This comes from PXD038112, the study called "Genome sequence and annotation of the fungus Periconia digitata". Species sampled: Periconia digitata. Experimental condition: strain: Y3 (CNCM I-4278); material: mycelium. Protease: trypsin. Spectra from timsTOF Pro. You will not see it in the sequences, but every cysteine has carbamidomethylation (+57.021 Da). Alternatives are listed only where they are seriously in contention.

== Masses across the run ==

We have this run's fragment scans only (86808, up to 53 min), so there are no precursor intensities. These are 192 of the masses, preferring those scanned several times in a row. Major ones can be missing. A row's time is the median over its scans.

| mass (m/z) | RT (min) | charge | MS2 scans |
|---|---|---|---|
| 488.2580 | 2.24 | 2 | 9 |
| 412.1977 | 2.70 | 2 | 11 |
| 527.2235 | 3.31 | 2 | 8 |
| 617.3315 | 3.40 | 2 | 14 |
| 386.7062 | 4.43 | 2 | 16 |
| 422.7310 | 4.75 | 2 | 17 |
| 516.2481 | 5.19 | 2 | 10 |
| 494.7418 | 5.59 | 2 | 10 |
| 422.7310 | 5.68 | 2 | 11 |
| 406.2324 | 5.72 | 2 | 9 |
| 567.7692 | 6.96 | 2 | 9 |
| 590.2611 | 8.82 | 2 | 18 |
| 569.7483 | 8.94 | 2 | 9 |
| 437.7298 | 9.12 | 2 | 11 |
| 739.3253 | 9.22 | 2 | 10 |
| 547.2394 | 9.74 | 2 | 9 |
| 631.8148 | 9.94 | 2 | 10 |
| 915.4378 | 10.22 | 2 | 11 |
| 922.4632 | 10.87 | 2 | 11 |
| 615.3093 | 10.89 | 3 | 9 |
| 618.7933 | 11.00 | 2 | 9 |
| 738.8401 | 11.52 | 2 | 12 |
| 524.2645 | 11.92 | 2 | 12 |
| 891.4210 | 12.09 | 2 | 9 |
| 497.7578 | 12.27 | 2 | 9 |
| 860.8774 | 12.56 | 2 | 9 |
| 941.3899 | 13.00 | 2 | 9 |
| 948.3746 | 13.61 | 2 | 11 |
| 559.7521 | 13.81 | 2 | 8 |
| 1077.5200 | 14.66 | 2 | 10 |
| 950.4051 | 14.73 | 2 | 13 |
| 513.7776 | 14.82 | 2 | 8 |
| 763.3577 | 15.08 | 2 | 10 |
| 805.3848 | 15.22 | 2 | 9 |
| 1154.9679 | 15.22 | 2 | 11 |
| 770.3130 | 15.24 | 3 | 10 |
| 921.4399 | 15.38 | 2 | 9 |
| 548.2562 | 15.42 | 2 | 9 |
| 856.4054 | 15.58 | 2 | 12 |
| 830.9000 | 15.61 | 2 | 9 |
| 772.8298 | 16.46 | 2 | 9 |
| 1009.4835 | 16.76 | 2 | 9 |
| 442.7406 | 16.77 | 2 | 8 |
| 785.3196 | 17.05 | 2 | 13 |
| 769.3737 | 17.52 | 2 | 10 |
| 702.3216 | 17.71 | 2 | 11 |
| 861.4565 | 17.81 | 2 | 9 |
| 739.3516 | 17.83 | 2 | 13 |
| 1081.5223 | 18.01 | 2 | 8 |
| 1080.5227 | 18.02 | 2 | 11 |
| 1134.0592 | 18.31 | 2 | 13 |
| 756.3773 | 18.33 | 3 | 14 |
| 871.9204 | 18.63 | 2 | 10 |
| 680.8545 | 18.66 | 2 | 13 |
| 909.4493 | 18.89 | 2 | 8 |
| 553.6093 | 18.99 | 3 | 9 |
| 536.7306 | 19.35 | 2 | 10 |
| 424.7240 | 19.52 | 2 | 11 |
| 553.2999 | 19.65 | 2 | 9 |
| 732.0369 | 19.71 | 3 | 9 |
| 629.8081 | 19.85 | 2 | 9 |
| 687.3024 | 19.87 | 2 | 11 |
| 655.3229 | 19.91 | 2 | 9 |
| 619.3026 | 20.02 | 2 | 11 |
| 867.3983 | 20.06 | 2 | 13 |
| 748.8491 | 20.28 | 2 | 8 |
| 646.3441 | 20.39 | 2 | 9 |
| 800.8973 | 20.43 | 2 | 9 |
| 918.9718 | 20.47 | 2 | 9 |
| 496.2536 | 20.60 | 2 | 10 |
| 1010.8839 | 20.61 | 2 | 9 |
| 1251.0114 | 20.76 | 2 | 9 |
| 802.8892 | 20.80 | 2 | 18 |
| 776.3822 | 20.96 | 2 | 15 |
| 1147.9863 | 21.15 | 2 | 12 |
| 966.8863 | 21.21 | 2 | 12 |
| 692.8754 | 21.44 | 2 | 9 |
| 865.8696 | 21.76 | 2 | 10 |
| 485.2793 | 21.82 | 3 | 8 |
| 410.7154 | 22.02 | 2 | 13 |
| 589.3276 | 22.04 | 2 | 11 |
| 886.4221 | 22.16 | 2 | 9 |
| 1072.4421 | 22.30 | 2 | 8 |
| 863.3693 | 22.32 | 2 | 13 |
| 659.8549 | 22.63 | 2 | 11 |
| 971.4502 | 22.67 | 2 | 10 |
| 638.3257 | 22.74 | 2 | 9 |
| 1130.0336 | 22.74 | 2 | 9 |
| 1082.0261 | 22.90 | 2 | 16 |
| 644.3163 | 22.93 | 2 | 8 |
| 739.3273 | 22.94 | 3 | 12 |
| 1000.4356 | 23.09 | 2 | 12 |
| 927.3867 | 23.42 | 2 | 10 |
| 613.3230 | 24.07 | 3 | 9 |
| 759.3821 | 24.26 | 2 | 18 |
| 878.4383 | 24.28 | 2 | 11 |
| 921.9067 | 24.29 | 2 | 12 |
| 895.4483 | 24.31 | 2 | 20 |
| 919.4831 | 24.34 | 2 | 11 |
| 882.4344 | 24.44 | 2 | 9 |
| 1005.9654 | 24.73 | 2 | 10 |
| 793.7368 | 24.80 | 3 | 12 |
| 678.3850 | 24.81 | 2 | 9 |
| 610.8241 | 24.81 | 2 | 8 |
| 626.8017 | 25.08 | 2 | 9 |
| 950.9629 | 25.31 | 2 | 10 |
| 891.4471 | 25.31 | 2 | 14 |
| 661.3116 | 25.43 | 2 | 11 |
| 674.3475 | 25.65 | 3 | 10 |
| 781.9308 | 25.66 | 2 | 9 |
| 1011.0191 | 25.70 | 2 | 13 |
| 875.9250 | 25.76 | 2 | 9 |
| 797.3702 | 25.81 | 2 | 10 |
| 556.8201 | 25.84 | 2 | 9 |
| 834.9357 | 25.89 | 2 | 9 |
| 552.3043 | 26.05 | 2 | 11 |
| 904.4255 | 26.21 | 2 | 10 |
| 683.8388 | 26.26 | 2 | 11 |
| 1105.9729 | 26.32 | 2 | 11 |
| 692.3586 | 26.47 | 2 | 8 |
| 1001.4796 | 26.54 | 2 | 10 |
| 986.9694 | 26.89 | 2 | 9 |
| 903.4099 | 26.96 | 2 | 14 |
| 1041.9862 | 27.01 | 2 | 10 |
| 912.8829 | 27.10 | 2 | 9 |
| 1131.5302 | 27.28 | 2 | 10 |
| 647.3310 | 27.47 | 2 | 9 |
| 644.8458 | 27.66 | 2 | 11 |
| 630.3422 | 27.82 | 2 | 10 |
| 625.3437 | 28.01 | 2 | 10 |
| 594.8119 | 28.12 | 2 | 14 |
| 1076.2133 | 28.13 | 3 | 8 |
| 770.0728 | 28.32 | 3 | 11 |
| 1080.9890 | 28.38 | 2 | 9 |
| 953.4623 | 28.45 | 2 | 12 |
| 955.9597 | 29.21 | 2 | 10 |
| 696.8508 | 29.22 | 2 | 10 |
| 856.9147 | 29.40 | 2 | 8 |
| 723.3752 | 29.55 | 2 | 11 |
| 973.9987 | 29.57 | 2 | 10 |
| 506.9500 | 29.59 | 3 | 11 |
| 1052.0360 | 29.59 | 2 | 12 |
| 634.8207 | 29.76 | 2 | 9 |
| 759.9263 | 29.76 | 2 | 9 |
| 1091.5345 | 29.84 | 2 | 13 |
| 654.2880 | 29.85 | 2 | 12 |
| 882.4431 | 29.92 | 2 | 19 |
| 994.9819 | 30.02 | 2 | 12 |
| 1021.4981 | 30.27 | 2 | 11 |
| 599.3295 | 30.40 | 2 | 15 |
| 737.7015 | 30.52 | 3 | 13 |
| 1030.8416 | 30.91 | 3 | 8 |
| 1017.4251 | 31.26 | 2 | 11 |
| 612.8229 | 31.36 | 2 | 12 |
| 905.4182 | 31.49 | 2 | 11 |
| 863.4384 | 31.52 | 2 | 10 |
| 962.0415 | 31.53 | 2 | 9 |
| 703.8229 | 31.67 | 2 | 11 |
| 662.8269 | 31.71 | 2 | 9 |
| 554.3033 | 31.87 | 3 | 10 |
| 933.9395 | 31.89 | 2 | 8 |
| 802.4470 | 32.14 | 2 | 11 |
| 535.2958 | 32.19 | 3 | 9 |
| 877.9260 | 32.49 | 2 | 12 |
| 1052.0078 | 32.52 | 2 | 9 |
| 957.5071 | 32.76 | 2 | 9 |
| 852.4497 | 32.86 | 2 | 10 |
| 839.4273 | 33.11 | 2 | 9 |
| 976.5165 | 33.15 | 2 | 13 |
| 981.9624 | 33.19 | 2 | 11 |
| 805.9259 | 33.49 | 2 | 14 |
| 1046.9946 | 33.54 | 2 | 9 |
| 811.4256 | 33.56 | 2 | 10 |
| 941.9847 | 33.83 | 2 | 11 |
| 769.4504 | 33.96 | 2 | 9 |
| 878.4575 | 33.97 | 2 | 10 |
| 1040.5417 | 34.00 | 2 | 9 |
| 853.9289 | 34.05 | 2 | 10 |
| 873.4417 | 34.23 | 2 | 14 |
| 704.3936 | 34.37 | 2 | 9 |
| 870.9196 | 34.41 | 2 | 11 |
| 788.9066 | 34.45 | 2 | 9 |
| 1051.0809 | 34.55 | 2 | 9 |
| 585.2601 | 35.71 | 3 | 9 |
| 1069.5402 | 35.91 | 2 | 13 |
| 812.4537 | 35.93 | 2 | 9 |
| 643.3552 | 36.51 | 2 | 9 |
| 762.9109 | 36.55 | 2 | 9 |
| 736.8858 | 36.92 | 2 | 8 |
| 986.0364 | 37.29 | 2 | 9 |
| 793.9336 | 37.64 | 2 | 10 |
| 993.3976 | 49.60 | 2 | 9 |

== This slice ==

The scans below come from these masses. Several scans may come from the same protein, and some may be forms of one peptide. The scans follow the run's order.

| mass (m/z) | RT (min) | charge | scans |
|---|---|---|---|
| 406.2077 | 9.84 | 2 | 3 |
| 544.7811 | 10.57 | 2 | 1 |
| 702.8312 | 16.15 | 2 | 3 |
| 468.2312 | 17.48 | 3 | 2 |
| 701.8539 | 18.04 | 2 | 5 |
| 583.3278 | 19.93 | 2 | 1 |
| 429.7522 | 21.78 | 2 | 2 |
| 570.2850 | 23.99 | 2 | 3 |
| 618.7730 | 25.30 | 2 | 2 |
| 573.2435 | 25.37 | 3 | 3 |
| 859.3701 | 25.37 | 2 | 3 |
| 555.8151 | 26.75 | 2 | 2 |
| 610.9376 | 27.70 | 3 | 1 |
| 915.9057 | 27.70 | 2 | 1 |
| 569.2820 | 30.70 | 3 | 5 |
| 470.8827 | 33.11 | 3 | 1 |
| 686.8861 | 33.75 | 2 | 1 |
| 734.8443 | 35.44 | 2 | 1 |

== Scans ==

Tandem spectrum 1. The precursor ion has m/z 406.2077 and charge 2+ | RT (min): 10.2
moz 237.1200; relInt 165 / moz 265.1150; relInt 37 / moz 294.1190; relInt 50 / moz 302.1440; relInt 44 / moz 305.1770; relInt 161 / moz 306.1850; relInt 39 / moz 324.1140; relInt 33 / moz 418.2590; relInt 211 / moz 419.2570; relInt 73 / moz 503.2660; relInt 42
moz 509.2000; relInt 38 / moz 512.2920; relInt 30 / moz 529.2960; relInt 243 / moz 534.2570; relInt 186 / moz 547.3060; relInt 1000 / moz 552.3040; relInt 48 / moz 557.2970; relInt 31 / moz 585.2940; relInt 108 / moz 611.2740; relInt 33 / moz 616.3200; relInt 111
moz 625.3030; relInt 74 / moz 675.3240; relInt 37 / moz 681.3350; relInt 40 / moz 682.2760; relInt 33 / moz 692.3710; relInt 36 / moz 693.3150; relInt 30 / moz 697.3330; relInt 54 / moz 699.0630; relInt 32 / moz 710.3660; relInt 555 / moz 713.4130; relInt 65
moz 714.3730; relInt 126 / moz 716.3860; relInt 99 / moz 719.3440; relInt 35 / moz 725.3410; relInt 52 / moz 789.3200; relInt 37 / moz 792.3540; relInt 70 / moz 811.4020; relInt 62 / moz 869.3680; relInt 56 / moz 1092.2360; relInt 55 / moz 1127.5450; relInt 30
Interpreted peaks:
305.1770 → y3 +TGK
418.2590 → y4 +I
547.3060 → y5 +E
710.3660 → y6 +Y
265.1150 → b2 +TY
529.2960 → y5-H2O
692.3710 → y6-H2O
237.1200 → a2
Rank 1: TYEITGK
Confidence in the match: more likely than not
Protein: Beta-hexosaminidase (PDIGIT_LOCUS11909, A0A9W4UMM9), if the peptide is right

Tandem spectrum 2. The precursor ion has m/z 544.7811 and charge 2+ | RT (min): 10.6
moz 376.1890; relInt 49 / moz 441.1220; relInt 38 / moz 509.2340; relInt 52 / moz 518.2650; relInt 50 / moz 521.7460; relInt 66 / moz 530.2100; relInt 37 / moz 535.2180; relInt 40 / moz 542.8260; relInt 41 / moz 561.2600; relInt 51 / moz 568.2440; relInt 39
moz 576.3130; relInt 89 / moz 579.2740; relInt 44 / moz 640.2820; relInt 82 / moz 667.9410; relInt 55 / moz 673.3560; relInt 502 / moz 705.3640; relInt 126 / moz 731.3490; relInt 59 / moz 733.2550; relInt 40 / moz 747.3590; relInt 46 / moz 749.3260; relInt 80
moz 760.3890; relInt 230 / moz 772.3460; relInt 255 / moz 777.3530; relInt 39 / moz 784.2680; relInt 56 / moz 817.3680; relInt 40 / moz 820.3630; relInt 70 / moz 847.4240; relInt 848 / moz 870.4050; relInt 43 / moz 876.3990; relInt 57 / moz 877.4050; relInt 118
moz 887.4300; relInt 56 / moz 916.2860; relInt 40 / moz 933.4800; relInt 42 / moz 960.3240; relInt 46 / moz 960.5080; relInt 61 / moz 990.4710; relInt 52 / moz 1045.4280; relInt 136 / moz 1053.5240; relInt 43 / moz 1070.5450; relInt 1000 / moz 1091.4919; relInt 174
Interpreted peaks:
376.1890 → y3 +SNR
576.3130 → y5 +TV
673.3560 → y6 +P
760.3890 → y7 +S
847.4240 → y8 +S
960.5080 → y9 +L
Rank 1: QLSSPTVSNR
Confidence in the match: highly likely
Protein: Pkinase-domain-containing protein (PDIGIT_LOCUS14877, A0A9W4XZ86)

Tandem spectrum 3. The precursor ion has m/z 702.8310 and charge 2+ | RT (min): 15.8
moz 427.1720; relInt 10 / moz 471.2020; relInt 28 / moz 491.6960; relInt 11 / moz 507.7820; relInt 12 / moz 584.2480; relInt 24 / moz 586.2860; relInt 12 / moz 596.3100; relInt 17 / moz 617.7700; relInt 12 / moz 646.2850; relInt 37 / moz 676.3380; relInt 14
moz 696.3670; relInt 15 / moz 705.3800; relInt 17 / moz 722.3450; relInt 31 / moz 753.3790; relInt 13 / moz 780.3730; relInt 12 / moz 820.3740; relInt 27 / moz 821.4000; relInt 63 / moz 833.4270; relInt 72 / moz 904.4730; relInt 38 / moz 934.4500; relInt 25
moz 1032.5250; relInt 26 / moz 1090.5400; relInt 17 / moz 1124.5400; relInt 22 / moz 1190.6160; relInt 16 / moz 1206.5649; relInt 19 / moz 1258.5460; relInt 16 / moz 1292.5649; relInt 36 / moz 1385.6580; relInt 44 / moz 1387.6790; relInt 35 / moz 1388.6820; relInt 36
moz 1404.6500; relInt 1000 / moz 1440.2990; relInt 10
Interpreted peaks:
584.2480 → y4
820.3740 → y6 +HV
617.7700 → y10^2
646.2850 → y11^2 +G
722.3450 → b7
821.4000 → b8 +V
1258.5460 → b11 +NCY
1404.6500 → prec
Rank 1: IGGDELHVNCYK
Confidence in the match: highly likely
Protein: Beta-hexosaminidase (PDIGIT_LOCUS11909, A0A9W4UMM9)

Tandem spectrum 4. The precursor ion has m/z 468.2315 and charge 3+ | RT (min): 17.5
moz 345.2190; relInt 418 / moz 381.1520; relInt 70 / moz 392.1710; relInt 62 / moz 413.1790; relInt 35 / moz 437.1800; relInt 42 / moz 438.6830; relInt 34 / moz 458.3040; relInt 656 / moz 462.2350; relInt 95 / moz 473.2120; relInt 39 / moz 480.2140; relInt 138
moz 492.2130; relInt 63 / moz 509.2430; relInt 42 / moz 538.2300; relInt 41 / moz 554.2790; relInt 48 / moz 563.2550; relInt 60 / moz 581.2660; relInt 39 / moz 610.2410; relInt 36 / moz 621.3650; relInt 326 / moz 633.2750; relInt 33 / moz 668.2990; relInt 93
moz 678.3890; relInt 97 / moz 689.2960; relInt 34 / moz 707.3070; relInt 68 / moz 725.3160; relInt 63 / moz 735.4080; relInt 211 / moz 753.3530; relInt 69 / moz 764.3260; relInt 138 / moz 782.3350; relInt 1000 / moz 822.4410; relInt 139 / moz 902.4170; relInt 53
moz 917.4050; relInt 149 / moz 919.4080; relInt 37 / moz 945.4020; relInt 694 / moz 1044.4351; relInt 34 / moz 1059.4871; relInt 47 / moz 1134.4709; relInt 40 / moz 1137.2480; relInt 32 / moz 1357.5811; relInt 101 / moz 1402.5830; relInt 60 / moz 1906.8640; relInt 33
Interpreted peaks:
345.2190 → y3 +IGR
458.3040 → y4 +L
621.3650 → y5 +Y
678.3890 → y6 +G
735.4080 → y7 +G
822.4410 → y8 +S
381.1520 → b4
480.2140 → b5 +V
581.2660 → b6 +T
668.2990 → b7 +S
725.3160 → b8 +G
782.3350 → b9 +G
945.4020 → b10 +Y
473.2120 → b10^2
563.2550 → b6-H2O
707.3070 → b8-H2O
764.3260 → b9-H2O
917.4050 → a10
462.2350 → prec-H2O^3
Rank 1: ADHGVTSGGYLIGR
Confidence in the match: highly likely
Protein: Pkinase-domain-containing protein (PDIGIT_LOCUS14877, A0A9W4XZ86)

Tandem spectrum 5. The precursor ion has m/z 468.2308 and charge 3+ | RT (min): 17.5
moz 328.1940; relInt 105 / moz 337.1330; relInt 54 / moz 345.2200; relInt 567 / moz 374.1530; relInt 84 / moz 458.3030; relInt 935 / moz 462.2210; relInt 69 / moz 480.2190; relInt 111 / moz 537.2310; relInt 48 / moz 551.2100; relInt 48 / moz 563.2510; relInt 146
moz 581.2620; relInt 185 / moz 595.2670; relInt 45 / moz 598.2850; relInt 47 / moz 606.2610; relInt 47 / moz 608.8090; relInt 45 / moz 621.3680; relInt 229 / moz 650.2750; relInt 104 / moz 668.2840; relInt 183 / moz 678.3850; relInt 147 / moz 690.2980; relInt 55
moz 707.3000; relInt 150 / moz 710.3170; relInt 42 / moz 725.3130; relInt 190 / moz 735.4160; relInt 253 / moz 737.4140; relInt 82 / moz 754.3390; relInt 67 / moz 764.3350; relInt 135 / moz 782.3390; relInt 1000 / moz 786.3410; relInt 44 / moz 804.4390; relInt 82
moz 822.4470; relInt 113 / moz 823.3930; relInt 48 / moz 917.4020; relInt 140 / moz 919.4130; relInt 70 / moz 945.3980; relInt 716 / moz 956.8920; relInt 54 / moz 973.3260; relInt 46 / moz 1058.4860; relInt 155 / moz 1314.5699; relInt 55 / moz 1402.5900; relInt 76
Same precursor as scan 4 and at about the same time. The peaks in common include scan 4's b9, b10, y3, y4, y5, y6, y7 and y8.
Interpreted peaks:
345.2200 → y3 +IGR
458.3030 → y4 +L
621.3680 → y5 +Y
678.3850 → y6 +G
735.4160 → y7 +G
822.4470 → y8 +S
608.8090 → y12^2
480.2190 → b5
581.2620 → b6 +T
668.2840 → b7 +S
725.3130 → b8 +G
782.3390 → b9 +G
945.3980 → b10 +Y
1058.4860 → b11 +L
328.1940 → y3-NH3
804.4390 → y8-H2O
563.2510 → b6-H2O
650.2750 → b7-H2O
707.3000 → b8-H2O
764.3350 → b9-H2O
754.3390 → a9
917.4020 → a10
Rank 1: ADHGVTSGGYLIGR
Confidence in the match: highly likely
Protein: Pkinase-domain-containing protein (PDIGIT_LOCUS14877, A0A9W4XZ86)

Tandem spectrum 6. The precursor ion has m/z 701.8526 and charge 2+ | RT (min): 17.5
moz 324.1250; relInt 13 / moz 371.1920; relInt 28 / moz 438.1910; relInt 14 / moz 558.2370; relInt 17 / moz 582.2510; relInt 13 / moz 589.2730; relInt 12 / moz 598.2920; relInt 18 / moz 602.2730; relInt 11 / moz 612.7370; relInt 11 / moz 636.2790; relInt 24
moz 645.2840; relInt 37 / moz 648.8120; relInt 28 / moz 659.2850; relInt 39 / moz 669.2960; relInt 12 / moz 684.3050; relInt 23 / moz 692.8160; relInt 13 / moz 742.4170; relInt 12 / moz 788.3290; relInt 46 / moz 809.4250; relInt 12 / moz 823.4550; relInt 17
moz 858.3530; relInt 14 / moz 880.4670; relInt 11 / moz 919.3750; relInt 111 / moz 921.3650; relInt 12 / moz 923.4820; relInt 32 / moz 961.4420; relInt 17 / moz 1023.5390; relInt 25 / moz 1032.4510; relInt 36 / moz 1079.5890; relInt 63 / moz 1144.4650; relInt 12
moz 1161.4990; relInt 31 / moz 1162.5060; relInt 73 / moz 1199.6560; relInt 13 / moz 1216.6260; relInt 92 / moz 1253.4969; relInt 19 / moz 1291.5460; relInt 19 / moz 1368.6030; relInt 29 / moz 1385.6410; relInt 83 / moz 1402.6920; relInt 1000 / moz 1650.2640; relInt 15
Interpreted peaks:
923.4820 → y9
1079.5890 → y11 +GV
1216.6260 → y12 +H
324.1250 → b3 +ADH
Rank 1: ADHGVTSGGYLIGR
Confidence in the match: about even
Protein: Pkinase-domain-containing protein (PDIGIT_LOCUS14877, A0A9W4XZ86), if the peptide is right

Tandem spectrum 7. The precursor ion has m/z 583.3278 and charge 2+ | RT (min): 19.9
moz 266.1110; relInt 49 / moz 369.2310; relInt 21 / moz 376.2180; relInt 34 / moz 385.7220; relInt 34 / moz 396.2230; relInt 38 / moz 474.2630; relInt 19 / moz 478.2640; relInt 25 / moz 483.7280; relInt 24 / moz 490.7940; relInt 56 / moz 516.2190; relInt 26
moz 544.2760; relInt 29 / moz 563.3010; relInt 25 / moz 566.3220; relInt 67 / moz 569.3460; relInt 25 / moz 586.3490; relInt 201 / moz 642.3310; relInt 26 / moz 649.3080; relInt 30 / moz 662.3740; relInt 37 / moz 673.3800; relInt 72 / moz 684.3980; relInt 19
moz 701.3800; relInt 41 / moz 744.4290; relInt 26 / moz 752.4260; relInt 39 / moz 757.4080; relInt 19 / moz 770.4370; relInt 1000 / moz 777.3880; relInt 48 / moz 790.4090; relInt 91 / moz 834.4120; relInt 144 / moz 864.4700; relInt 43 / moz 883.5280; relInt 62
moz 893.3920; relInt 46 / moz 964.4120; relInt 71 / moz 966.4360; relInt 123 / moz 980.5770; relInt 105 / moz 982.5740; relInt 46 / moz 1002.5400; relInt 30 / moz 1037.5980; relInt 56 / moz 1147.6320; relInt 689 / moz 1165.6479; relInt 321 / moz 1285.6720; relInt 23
Interpreted peaks:
376.2180 → y3 +TQK
586.3490 → y5 +PI
673.3800 → y6 +S
770.4370 → y7 +P
385.7220 → y7^2
883.5280 → y8 +L
980.5770 → y9 +P
490.7940 → y9^2
1037.5980 → y10 +G
396.2230 → b4
752.4260 → y7-H2O
266.1110 → b3-NH3
1165.6479 → prec
Rank 1: QGPLPSPITQK
Confidence in the match: almost certain
Protein: Pkinase-domain-containing protein (PDIGIT_LOCUS14877, A0A9W4XZ86)

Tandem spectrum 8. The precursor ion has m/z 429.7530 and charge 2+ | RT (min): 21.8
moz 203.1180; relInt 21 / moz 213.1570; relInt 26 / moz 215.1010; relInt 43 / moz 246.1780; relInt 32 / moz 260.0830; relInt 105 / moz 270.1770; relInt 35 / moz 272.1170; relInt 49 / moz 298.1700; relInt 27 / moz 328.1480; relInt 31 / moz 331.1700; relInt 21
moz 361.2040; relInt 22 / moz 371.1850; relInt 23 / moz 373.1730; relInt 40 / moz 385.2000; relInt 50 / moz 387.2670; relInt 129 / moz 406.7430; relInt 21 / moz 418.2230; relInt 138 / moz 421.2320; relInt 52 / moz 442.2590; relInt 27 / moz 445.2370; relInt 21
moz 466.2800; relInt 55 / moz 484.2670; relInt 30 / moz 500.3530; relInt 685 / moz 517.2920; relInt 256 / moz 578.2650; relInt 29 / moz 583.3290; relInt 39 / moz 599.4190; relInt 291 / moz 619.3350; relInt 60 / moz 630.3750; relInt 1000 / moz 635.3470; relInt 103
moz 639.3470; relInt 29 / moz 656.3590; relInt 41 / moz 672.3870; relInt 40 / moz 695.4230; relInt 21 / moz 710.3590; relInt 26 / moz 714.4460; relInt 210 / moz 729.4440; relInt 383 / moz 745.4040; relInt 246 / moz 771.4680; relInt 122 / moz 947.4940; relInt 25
Interpreted peaks:
387.2670 → y3 +VLR
500.3530 → y4 +L
599.4190 → y5 +V
714.4460 → y6 +D
771.4680 → y7 +G
260.0830 → b3 +SGD
Rank 1: SGDVLVLR
Confidence in the match: highly likely
Protein: Pkinase-domain-containing protein (PDIGIT_LOCUS14877, A0A9W4XZ86)
Probable co-eluting peptide: MVLVGDVK, 2+, precursor 430.74. Ions: y2 246.1780, y3 361.2040, y4 418.2230, y5 517.2920, y6 630.3750, y7 729.4440

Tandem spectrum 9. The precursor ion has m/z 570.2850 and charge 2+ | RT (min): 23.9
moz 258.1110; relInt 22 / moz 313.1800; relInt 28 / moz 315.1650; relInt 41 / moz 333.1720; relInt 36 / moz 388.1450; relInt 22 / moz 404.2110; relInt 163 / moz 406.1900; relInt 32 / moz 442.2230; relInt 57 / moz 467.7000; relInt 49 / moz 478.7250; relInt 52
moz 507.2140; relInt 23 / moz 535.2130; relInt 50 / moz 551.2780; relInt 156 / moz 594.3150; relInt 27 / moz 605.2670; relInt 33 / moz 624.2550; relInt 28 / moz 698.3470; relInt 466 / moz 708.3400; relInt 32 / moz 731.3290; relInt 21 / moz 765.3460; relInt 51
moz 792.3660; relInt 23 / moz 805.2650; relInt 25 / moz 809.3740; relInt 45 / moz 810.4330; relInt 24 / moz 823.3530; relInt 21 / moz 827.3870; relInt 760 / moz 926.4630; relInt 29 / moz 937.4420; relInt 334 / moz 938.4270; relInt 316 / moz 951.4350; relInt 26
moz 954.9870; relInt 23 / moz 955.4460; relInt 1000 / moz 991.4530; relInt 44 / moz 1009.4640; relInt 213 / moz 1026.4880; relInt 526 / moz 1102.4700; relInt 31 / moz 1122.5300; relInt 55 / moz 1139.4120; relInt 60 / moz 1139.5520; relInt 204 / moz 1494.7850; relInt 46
Interpreted peaks:
333.1720 → y3 +EGK
404.2110 → y4 +A
551.2780 → y5 +F
698.3470 → y6 +F
827.3870 → y7 +E
955.4460 → y8 +Q
1026.4880 → y9 +A
442.2230 → b4
315.1650 → y3-H2O
809.3740 → y7-H2O
937.4420 → y8-H2O
938.4270 → y8-NH3
1009.4640 → y9-NH3
Rank 1: LAQEFFAEGK
Confidence in the match: almost certain
Protein: Beta-hexosaminidase (PDIGIT_LOCUS11909, A0A9W4UMM9)

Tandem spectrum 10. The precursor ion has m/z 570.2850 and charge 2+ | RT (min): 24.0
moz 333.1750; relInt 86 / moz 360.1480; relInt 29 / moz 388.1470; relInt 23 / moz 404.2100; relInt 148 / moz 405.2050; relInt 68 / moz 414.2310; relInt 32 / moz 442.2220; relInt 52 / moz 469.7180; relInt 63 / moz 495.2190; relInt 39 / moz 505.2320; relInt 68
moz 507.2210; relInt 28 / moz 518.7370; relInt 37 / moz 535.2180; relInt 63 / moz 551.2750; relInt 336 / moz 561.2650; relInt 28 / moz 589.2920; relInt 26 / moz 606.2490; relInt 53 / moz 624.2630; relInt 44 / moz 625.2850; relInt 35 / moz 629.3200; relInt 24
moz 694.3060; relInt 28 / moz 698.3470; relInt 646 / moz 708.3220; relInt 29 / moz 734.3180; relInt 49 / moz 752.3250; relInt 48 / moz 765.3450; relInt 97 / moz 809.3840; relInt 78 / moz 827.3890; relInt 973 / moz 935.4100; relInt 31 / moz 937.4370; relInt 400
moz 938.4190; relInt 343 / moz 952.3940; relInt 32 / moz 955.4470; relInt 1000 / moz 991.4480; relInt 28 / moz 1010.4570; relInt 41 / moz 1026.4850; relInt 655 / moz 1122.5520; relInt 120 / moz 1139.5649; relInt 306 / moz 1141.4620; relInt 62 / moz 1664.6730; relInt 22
Same precursor as scan 9 and at about the same time. Recurring here: that scan's b4, y3, y4, y5, y6, y7, y8 and y9.
Interpreted peaks:
333.1750 → y3 +EGK
404.2100 → y4 +A
551.2750 → y5 +F
698.3470 → y6 +F
827.3890 → y7 +E
955.4470 → y8 +Q
1026.4850 → y9 +A
442.2220 → b4
589.2920 → b5 +F
809.3840 → y7-H2O
937.4370 → y8-H2O
938.4190 → y8-NH3
469.7180 → y8-NH3^2
505.2320 → y9-NH3^2
414.2310 → a4
1139.5649 → prec
495.2190 → int(EFFA)
Rank 1: LAQEFFAEGK
Confidence in the match: almost certain
Protein: Beta-hexosaminidase (PDIGIT_LOCUS11909, A0A9W4UMM9)

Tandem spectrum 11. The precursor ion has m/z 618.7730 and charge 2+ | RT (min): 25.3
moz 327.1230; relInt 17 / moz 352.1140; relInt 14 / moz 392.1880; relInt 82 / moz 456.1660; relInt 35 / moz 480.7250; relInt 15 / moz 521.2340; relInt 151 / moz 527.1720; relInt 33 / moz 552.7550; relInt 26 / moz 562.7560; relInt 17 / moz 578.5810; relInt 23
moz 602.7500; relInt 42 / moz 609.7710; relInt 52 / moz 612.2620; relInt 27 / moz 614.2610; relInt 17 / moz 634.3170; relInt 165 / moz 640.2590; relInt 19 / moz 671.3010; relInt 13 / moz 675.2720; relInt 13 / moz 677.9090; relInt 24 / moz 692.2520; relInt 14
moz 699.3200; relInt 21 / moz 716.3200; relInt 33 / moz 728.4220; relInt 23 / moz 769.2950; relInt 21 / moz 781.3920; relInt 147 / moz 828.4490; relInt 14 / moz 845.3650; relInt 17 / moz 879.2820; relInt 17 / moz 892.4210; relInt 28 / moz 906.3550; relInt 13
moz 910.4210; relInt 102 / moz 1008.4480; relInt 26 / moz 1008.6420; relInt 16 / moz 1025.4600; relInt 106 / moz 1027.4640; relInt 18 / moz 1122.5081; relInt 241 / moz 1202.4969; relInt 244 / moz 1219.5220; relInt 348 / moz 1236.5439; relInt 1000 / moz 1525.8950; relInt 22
Interpreted peaks:
392.1880 → y4
521.2340 → y5 +E
634.3170 → y6 +I
781.3920 → y7 +F
910.4210 → y8 +E
1025.4600 → y9 +D
1122.5081 → y10 +P
327.1230 → b3 +NPD
456.1660 → b4 +E
716.3200 → b6 +FI
845.3650 → b7 +E
892.4210 → y8-H2O
1008.4480 → y9-NH3
552.7550 → y10-H2O^2
609.7710 → prec-H2O^2
1236.5439 → prec
Rank 1: NPDEFIEMGGK
Confidence in the match: almost certain
Protein: Pkinase-domain-containing protein (PDIGIT_LOCUS14877, A0A9W4XZ86)

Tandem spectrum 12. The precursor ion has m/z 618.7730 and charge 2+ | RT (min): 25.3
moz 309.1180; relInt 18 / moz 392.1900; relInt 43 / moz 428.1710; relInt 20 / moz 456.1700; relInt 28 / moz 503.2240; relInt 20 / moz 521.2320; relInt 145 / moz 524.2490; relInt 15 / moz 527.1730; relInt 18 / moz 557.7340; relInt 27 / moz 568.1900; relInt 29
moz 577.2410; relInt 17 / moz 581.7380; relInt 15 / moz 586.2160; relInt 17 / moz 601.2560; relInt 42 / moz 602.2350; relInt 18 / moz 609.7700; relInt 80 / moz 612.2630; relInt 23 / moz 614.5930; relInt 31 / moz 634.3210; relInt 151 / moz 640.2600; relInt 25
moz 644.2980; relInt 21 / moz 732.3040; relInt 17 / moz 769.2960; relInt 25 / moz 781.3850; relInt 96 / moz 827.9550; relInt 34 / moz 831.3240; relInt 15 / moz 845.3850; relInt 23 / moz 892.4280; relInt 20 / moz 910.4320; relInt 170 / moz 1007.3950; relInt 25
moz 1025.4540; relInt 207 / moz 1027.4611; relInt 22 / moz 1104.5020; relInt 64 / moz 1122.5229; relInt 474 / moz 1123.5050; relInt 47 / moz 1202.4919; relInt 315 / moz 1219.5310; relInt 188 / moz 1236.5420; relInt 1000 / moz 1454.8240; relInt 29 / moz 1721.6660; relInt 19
The same precursor as scan 11 and at about the same time. The peaks in common include that scan's b4, y4, y5, y6, y7, y8, y9 and y10.
Interpreted peaks:
392.1900 → y4
521.2320 → y5 +E
634.3210 → y6 +I
781.3850 → y7 +F
910.4320 → y8 +E
1025.4540 → y9 +D
1122.5229 → y10 +P
456.1700 → b4
503.2240 → y5-H2O
892.4280 → y8-H2O
1104.5020 → y10-H2O
309.1180 → b3-H2O
586.2160 → b5-NH3
609.7700 → prec-H2O^2
1236.5420 → prec
Rank 1: NPDEFIEMGGK
Confidence in the match: almost certain
Protein: Pkinase-domain-containing protein (PDIGIT_LOCUS14877, A0A9W4XZ86)

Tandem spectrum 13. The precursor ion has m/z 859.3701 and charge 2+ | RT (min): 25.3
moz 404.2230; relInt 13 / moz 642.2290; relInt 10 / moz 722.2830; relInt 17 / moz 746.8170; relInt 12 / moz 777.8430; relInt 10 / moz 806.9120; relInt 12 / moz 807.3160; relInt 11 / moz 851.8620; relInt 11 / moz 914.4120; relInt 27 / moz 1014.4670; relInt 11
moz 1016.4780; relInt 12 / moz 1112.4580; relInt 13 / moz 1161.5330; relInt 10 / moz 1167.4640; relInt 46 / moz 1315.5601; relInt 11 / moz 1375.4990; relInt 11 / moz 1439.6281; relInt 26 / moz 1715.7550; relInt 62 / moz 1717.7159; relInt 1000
Interpreted peaks:
1014.4670 → y9
1161.5330 → y10 +F
1439.6281 → y12 +YD
777.8430 → y13^2 +D
1112.4580 → b9
722.2830 → b12^2 +SDE
1717.7159 → prec
Rank 1: YDYDFTHGLSDEQK
Confidence in the match: highly likely
Protein: Beta-hexosaminidase (PDIGIT_LOCUS11909, A0A9W4UMM9)

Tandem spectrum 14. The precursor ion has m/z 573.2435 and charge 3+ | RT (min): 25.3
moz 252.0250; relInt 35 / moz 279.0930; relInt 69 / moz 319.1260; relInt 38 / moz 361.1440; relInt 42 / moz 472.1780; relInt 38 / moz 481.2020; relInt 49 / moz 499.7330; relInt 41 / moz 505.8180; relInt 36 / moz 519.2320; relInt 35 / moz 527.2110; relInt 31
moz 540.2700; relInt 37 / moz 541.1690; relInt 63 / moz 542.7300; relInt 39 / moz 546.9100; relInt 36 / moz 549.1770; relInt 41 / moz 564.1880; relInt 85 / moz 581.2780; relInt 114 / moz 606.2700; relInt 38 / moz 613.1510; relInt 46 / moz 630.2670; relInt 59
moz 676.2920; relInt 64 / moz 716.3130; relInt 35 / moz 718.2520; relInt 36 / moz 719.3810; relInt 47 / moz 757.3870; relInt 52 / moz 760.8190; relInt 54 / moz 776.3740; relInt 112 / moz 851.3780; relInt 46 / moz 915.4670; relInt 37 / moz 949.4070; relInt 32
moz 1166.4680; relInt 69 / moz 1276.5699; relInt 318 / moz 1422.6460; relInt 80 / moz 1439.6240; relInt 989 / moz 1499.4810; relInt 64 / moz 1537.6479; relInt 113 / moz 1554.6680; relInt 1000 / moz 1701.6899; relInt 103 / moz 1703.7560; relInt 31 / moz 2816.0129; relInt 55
Interpreted peaks:
519.2320 → y4
606.2700 → y5 +S
776.3740 → y7 +GL
581.2780 → y10^2 +FTH
1276.5699 → y11 +D
1439.6240 → y12 +Y
1554.6680 → y13 +D
279.0930 → b2 +YD
630.2670 → y11-NH3^2
1537.6479 → y13-NH3
527.2110 → int(YDFT)
Rank 1: YDYDFTHGLSDEQK
Confidence in the match: almost certain
Protein: Beta-hexosaminidase (PDIGIT_LOCUS11909, A0A9W4UMM9)

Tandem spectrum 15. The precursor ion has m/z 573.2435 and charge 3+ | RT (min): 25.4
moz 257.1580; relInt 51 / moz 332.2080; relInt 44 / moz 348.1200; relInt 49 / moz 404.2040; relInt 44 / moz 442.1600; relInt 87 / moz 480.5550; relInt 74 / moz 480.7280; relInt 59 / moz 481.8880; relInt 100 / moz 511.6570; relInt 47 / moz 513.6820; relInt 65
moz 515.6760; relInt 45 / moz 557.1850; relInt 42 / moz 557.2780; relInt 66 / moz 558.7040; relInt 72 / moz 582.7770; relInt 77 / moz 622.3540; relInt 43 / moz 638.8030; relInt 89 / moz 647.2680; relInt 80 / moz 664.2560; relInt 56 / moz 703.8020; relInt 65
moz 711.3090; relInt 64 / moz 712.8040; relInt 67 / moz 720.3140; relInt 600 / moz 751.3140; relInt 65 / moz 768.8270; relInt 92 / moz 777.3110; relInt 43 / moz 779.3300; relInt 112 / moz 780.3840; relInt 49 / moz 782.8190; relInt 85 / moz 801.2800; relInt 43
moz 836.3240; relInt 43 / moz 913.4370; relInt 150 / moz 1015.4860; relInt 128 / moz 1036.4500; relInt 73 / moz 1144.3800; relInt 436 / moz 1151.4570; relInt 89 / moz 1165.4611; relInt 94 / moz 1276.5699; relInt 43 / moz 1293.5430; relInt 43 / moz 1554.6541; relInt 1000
Interpreted peaks:
404.2040 → y3 +EQK
913.4370 → y8
1276.5699 → y11 +DFT
638.8030 → y11^2
720.3140 → y12^2 +Y
1554.6541 → y13 +D
442.1600 → b3 +YDY
557.1850 → b4 +D
257.1580 → y2-H2O
711.3090 → y12-H2O^2
768.8270 → y13-H2O^2
777.3110 → b13-H2O^2
Rank 1: YDYDFTHGLSDEQK
Confidence in the match: more likely than not
Protein: Beta-hexosaminidase (PDIGIT_LOCUS11909, A0A9W4UMM9), if the peptide is right

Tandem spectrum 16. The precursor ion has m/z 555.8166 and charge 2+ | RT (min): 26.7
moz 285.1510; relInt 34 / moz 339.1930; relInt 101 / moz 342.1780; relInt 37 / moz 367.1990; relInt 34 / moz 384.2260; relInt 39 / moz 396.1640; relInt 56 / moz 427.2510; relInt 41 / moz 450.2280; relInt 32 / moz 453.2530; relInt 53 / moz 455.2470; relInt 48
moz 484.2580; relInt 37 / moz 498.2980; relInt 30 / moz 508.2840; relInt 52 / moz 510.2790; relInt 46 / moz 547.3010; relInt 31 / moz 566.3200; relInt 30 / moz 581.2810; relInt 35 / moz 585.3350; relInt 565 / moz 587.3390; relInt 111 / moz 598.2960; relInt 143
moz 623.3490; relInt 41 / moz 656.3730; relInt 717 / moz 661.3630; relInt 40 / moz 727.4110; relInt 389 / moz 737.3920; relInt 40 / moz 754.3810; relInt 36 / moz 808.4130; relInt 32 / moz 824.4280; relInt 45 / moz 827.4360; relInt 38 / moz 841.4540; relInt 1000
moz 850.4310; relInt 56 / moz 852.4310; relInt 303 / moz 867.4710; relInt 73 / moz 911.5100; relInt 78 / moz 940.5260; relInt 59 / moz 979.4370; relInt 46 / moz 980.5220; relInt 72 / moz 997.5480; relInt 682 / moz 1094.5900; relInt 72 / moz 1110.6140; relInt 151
Interpreted peaks:
585.3350 → y5
656.3730 → y6 +A
727.4110 → y7 +A
841.4540 → y8 +N
940.5260 → y9 +V
997.5480 → y10 +G
384.2260 → b4
623.3490 → b7 +AAP
867.4710 → b9 +LM
824.4280 → y8-NH3
980.5220 → y10-NH3
367.1990 → b4-NH3
508.2840 → b6-H2O
850.4310 → b9-NH3
547.3010 → prec-NH3^2
342.1780 → int(GVNA)
Rank 1: IGVNAAPLMPK
Confidence in the match: almost certain
Protein: Beta-hexosaminidase (PDIGIT_LOCUS11909, A0A9W4UMM9)

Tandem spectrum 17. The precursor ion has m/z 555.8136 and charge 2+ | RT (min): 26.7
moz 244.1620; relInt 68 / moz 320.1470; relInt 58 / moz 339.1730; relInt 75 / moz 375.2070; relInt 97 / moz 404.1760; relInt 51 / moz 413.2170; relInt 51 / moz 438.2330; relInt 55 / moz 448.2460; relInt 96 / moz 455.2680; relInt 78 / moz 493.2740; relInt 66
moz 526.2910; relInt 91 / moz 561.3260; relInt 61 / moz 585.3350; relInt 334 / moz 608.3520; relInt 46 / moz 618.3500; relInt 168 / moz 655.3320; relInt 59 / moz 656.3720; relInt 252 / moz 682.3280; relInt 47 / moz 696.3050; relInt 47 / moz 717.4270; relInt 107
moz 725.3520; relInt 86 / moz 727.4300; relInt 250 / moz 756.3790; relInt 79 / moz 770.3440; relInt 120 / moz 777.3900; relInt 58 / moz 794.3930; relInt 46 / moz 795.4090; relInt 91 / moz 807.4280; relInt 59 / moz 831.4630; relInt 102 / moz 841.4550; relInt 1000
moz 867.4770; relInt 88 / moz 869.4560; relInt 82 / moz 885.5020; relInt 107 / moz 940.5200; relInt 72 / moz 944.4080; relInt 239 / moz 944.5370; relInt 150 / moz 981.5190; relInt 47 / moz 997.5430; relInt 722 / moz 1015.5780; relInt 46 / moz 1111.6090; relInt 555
Same precursor as scan 16 and at about the same time. The peaks in common include that scan's b9, y5, y6, y8, y9 and y10.
Interpreted peaks:
244.1620 → y2 +PK
375.2070 → y3 +M
585.3350 → y5 +PL
656.3720 → y6 +A
727.4300 → y7 +A
841.4550 → y8 +N
940.5200 → y9 +V
997.5430 → y10 +G
455.2680 → b5
526.2910 → b6 +A
867.4770 → b9 +PLM
438.2330 → b5-NH3
413.2170 → int(APLM)
Rank 1: IGVNAAPLMPK
Confidence in the match: almost certain
Protein: Beta-hexosaminidase (PDIGIT_LOCUS11909, A0A9W4UMM9)

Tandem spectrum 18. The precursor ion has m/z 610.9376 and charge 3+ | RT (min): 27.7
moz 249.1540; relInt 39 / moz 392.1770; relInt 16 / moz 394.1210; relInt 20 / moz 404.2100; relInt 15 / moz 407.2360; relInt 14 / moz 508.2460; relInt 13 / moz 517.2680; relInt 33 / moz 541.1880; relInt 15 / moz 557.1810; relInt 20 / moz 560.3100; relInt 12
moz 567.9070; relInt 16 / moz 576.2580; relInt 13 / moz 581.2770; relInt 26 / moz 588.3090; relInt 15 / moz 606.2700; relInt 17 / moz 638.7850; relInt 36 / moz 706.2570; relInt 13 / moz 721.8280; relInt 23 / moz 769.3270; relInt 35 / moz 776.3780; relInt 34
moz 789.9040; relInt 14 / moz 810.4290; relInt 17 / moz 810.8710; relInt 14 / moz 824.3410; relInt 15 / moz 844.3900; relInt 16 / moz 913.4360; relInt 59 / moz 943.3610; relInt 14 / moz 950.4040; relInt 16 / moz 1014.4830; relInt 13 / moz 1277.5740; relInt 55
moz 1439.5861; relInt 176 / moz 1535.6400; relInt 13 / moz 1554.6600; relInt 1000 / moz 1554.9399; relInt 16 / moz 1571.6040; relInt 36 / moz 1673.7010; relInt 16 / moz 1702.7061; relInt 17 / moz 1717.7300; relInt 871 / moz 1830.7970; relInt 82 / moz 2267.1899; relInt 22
Relative to scan 14, this peptide measures about 113.08 Da heavier. The peaks in common include scan 14's y5, y7, y10^2 and y13. Moved by the same mass: scan 14's b2 to 392.1770 (b3 here).
Interpreted peaks:
404.2100 → y3 +EQK
606.2700 → y5 +SD
776.3780 → y7 +GL
913.4360 → y8 +H
1014.4830 → y9 +T
581.2770 → y10^2 +F
638.7850 → y11^2 +D
1554.6600 → y13 +DY
1717.7300 → y14 +Y
392.1770 → b3 +IYD
769.3270 → y13-NH3^2
249.1540 → a2
1830.7970 → prec
394.1210 → int(DYD)
541.1880 → int(DYDF)
557.1810 → int(YDYD)
Rank 1: IYDYDFTHGLSDEQK
Confidence in the match: almost certain
Protein: Beta-hexosaminidase (PDIGIT_LOCUS11909, A0A9W4UMM9)

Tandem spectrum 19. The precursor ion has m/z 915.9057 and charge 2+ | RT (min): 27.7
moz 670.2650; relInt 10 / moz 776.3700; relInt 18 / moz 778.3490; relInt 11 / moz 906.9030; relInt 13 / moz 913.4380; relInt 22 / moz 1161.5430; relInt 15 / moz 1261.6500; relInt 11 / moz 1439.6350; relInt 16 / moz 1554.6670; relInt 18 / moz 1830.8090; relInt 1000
Same neutral mass as scan 18, in a different charge state and at about the same time. The peaks in common include scan 18's y7, y8 and y13.
Interpreted peaks:
776.3700 → y7
913.4380 → y8 +H
1161.5430 → y10 +FT
1439.6350 → y12 +YD
1554.6670 → y13 +D
670.2650 → b5
906.9030 → prec-H2O^2
1830.8090 → prec
Rank 1: IYDYDFTHGLSDEQK
Confidence in the match: highly likely
Protein: Beta-hexosaminidase (PDIGIT_LOCUS11909, A0A9W4UMM9)

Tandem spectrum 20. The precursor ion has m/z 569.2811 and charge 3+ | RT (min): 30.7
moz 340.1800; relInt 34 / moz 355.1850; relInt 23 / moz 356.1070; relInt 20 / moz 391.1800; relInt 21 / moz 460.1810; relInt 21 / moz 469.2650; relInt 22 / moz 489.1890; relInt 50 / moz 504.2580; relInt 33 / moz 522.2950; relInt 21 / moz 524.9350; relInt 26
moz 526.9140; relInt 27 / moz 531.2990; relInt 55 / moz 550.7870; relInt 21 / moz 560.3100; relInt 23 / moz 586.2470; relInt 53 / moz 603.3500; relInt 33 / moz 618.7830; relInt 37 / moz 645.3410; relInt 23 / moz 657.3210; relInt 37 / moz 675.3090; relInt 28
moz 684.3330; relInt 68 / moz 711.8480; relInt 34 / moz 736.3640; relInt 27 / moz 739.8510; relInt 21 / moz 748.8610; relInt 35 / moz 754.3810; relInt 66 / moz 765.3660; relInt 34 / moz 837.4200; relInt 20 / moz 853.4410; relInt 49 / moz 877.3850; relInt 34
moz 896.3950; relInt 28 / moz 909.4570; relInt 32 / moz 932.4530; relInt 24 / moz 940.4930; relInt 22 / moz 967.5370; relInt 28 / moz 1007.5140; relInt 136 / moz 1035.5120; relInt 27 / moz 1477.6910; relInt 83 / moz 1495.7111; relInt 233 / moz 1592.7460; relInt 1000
Interpreted peaks:
531.2990 → y4
645.3410 → y5 +N
853.4410 → y7 +HA
1007.5140 → y9 +PG
504.2580 → y9^2
1495.7111 → y13
1592.7460 → y14 +P
340.1800 → b3 +IPE
618.7830 → y11-NH3^2
675.3090 → y12-NH3^2
1477.6910 → y13-H2O
739.8510 → y13-NH3^2
586.2470 → int(PEIDM)
Rank 1: IPEIDMPGHANLGWR
Confidence in the match: almost certain
Protein: Beta-hexosaminidase (PDIGIT_LOCUS11909, A0A9W4UMM9)

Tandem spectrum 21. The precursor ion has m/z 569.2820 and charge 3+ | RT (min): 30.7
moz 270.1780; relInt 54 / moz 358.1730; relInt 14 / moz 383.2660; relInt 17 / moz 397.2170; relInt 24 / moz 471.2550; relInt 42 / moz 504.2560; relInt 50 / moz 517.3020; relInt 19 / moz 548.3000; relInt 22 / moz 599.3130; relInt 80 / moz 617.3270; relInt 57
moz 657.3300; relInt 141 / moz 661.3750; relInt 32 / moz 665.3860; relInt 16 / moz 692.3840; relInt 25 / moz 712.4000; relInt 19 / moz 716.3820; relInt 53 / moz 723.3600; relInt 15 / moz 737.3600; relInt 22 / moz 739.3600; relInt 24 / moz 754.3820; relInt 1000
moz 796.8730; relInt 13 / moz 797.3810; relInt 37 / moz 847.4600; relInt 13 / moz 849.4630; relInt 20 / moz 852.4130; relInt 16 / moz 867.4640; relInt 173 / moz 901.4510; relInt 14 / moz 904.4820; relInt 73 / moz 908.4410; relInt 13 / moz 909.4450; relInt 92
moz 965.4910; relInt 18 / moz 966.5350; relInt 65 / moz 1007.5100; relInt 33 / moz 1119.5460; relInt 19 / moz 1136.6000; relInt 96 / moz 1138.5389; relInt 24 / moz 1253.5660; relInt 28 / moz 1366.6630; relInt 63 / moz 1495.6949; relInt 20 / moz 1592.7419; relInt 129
Same precursor as scan 20 and at about the same time. Recurring here: scan 20's y9, y9^2, y13 and y14.
Interpreted peaks:
716.3820 → y6
1007.5100 → y9 +PGH
504.2560 → y9^2
1138.5389 → y10 +M
1253.5660 → y11 +D
1366.6630 → y12 +I
1495.6949 → y13 +E
1592.7419 → y14 +P
796.8730 → y14^2
739.3600 → y13-H2O^2
Rank 1: IPEIDMPGHANLGWR
Confidence in the match: almost certain
Protein: Beta-hexosaminidase (PDIGIT_LOCUS11909, A0A9W4UMM9)

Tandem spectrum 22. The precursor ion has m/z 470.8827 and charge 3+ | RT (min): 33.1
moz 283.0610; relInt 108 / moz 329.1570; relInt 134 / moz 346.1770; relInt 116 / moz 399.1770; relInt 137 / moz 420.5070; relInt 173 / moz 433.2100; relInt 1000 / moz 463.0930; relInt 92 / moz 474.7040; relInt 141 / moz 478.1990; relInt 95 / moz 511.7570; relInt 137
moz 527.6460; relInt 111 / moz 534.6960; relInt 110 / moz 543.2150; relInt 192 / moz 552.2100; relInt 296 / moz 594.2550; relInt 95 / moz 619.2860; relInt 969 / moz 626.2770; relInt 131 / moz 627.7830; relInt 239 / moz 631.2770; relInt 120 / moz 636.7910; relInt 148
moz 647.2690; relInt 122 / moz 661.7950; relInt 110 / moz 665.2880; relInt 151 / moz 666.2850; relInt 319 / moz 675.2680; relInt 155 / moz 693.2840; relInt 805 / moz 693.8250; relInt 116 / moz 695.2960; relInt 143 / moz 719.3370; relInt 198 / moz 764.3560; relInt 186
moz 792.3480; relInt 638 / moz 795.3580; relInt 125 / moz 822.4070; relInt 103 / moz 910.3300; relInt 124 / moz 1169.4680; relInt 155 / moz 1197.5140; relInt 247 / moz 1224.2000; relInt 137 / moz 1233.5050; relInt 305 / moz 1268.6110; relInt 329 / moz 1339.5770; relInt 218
Interpreted peaks:
346.1770 → y3 +GNR
433.2100 → y4 +S
619.2860 → y5 +W
1197.5140 → y10
1339.5770 → y12 +AA
693.2840 → b7
792.3480 → b8 +V
329.1570 → y3-NH3
626.2770 → y11-NH3^2
661.7950 → y12-NH3^2
675.2680 → b7-H2O
Rank 1: AAALAELVWSGNR plus an iron(III) ion in place of three protons (+52.911 Da), site not determined
Confidence in the match: highly likely
Protein: Beta-hexosaminidase (PDIGIT_LOCUS11909, A0A9W4UMM9)

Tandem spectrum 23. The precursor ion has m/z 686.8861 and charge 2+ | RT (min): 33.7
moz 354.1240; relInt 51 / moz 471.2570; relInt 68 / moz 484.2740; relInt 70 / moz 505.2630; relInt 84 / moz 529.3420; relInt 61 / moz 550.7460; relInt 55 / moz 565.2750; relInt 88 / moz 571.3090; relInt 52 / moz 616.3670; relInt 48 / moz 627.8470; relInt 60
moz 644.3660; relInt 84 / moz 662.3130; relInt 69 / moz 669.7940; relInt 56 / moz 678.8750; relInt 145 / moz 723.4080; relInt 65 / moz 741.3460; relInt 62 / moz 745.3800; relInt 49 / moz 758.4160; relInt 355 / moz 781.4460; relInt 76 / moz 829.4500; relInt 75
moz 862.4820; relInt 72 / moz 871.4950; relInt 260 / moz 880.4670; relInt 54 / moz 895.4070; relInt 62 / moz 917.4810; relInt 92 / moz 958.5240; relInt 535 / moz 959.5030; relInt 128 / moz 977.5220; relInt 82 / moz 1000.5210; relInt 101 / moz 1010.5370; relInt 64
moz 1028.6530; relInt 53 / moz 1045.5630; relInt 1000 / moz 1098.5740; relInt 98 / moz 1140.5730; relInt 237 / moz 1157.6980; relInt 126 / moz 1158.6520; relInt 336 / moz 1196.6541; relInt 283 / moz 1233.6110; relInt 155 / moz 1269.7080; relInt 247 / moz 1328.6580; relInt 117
Interpreted peaks:
529.3420 → y5
644.3660 → y6 +D
758.4160 → y7 +N
871.4950 → y8 +I
958.5240 → y9 +S
1045.5630 → y10 +S
1158.6520 → y11 +L
471.2570 → y9-NH3^2
571.3090 → y11-NH3^2
627.8470 → y12-NH3^2
484.2740 → b5-H2O
1010.5370 → b10-H2O
Rank 1: TLLSSINDIAVAR
Confidence in the match: almost certain
Protein: Pkinase-domain-containing protein (PDIGIT_LOCUS14877, A0A9W4XZ86)

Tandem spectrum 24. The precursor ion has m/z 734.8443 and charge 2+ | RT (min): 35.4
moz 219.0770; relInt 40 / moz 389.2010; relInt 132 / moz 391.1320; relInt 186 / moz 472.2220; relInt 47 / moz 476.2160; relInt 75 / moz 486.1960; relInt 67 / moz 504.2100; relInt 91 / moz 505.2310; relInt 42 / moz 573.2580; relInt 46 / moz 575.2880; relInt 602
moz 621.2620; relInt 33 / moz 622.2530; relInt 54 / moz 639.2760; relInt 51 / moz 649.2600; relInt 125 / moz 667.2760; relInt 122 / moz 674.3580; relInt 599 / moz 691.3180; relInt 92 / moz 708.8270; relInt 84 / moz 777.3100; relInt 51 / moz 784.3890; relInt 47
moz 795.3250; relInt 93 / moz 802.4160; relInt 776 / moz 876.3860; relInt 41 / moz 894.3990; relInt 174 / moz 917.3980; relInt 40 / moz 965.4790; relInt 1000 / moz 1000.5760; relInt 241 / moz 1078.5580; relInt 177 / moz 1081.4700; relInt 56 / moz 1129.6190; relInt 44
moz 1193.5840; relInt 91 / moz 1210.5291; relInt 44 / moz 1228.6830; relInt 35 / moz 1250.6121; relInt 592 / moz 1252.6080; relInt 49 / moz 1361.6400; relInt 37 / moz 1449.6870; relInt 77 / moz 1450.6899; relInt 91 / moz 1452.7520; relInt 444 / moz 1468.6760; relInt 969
Interpreted peaks:
575.2880 → y4
674.3580 → y5 +V
802.4160 → y6 +Q
965.4790 → y7 +Y
1078.5580 → y8 +L
1193.5840 → y9 +D
1250.6121 → y10 +G
691.3180 → y11^2 +M
219.0770 → b2 +SM
391.1320 → b4 +GD
504.2100 → b5 +L
667.2760 → b6 +Y
795.3250 → b7 +Q
894.3990 → b8 +V
486.1960 → b5-H2O
649.2600 → b6-H2O
777.3100 → b7-H2O
876.3860 → b8-H2O
476.2160 → a5
639.2760 → a6
1468.6760 → prec
Rank 1: SMGDLYQVWVDR
Confidence in the match: almost certain
Protein: Beta-hexosaminidase (PDIGIT_LOCUS11909, A0A9W4UMM9)

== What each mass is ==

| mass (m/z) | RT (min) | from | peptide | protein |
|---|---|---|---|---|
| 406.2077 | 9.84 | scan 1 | TYEITGK (uncertain) | Beta-hexosaminidase (A0A9W4UMM9), if the peptide is right |
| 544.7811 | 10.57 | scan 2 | QLSSPTVSNR | Pkinase-domain-containing protein (A0A9W4XZ86) |
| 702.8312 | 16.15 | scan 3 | IGGDELHVNCYK | Beta-hexosaminidase (A0A9W4UMM9) |
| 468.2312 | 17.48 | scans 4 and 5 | ADHGVTSGGYLIGR | Pkinase-domain-containing protein (A0A9W4XZ86) |
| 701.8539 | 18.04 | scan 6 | ADHGVTSGGYLIGR (uncertain) | Pkinase-domain-containing protein (A0A9W4XZ86), if the peptide is right |
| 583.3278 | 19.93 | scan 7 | QGPLPSPITQK | Pkinase-domain-containing protein (A0A9W4XZ86) |
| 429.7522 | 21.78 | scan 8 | SGDVLVLR | Pkinase-domain-containing protein (A0A9W4XZ86) |
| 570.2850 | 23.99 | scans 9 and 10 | LAQEFFAEGK | Beta-hexosaminidase (A0A9W4UMM9) |
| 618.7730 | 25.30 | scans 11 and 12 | NPDEFIEMGGK | Pkinase-domain-containing protein (A0A9W4XZ86) |
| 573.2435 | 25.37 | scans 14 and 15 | YDYDFTHGLSDEQK | Beta-hexosaminidase (A0A9W4UMM9) |
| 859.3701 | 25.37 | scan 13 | YDYDFTHGLSDEQK | Beta-hexosaminidase (A0A9W4UMM9) |
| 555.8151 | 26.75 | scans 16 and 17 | IGVNAAPLMPK | Beta-hexosaminidase (A0A9W4UMM9) |
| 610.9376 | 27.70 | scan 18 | IYDYDFTHGLSDEQK | Beta-hexosaminidase (A0A9W4UMM9) |
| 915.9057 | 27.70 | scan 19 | IYDYDFTHGLSDEQK | Beta-hexosaminidase (A0A9W4UMM9) |
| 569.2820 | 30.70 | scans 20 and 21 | IPEIDMPGHANLGWR | Beta-hexosaminidase (A0A9W4UMM9) |
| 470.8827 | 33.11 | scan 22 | AAALAELVWSGNR + an iron(III) ion in place of three protons (+52.911 Da) (site open) | Beta-hexosaminidase (A0A9W4UMM9) |
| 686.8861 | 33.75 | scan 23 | TLLSSINDIAVAR | Pkinase-domain-containing protein (A0A9W4XZ86) |
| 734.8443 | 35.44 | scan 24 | SMGDLYQVWVDR | Beta-hexosaminidase (A0A9W4UMM9) |

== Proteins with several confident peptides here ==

- Scans 2, 4, 5, 7, 8, 11, 12 and 23: 6 peptides of Pkinase-domain-containing protein (PDIGIT_LOCUS14877, A0A9W4XZ86). These scans cover residues 43-53, 135-142, 180-193, 200-209, 578-590 and 631-641 of its 667 residues. Scan 6 may belong here too.
- Scans 3, 9, 10, 13, 14, 16, 17, 18, 19, 20, 21, 22 and 24: 8 peptides of Beta-hexosaminidase (PDIGIT_LOCUS11909, A0A9W4UMM9). These scans cover residues 274-288, 349-360, 364-385, 500-514, 542-554 and 579-589 of its 614 residues. Scans 1 and 15 may belong here too.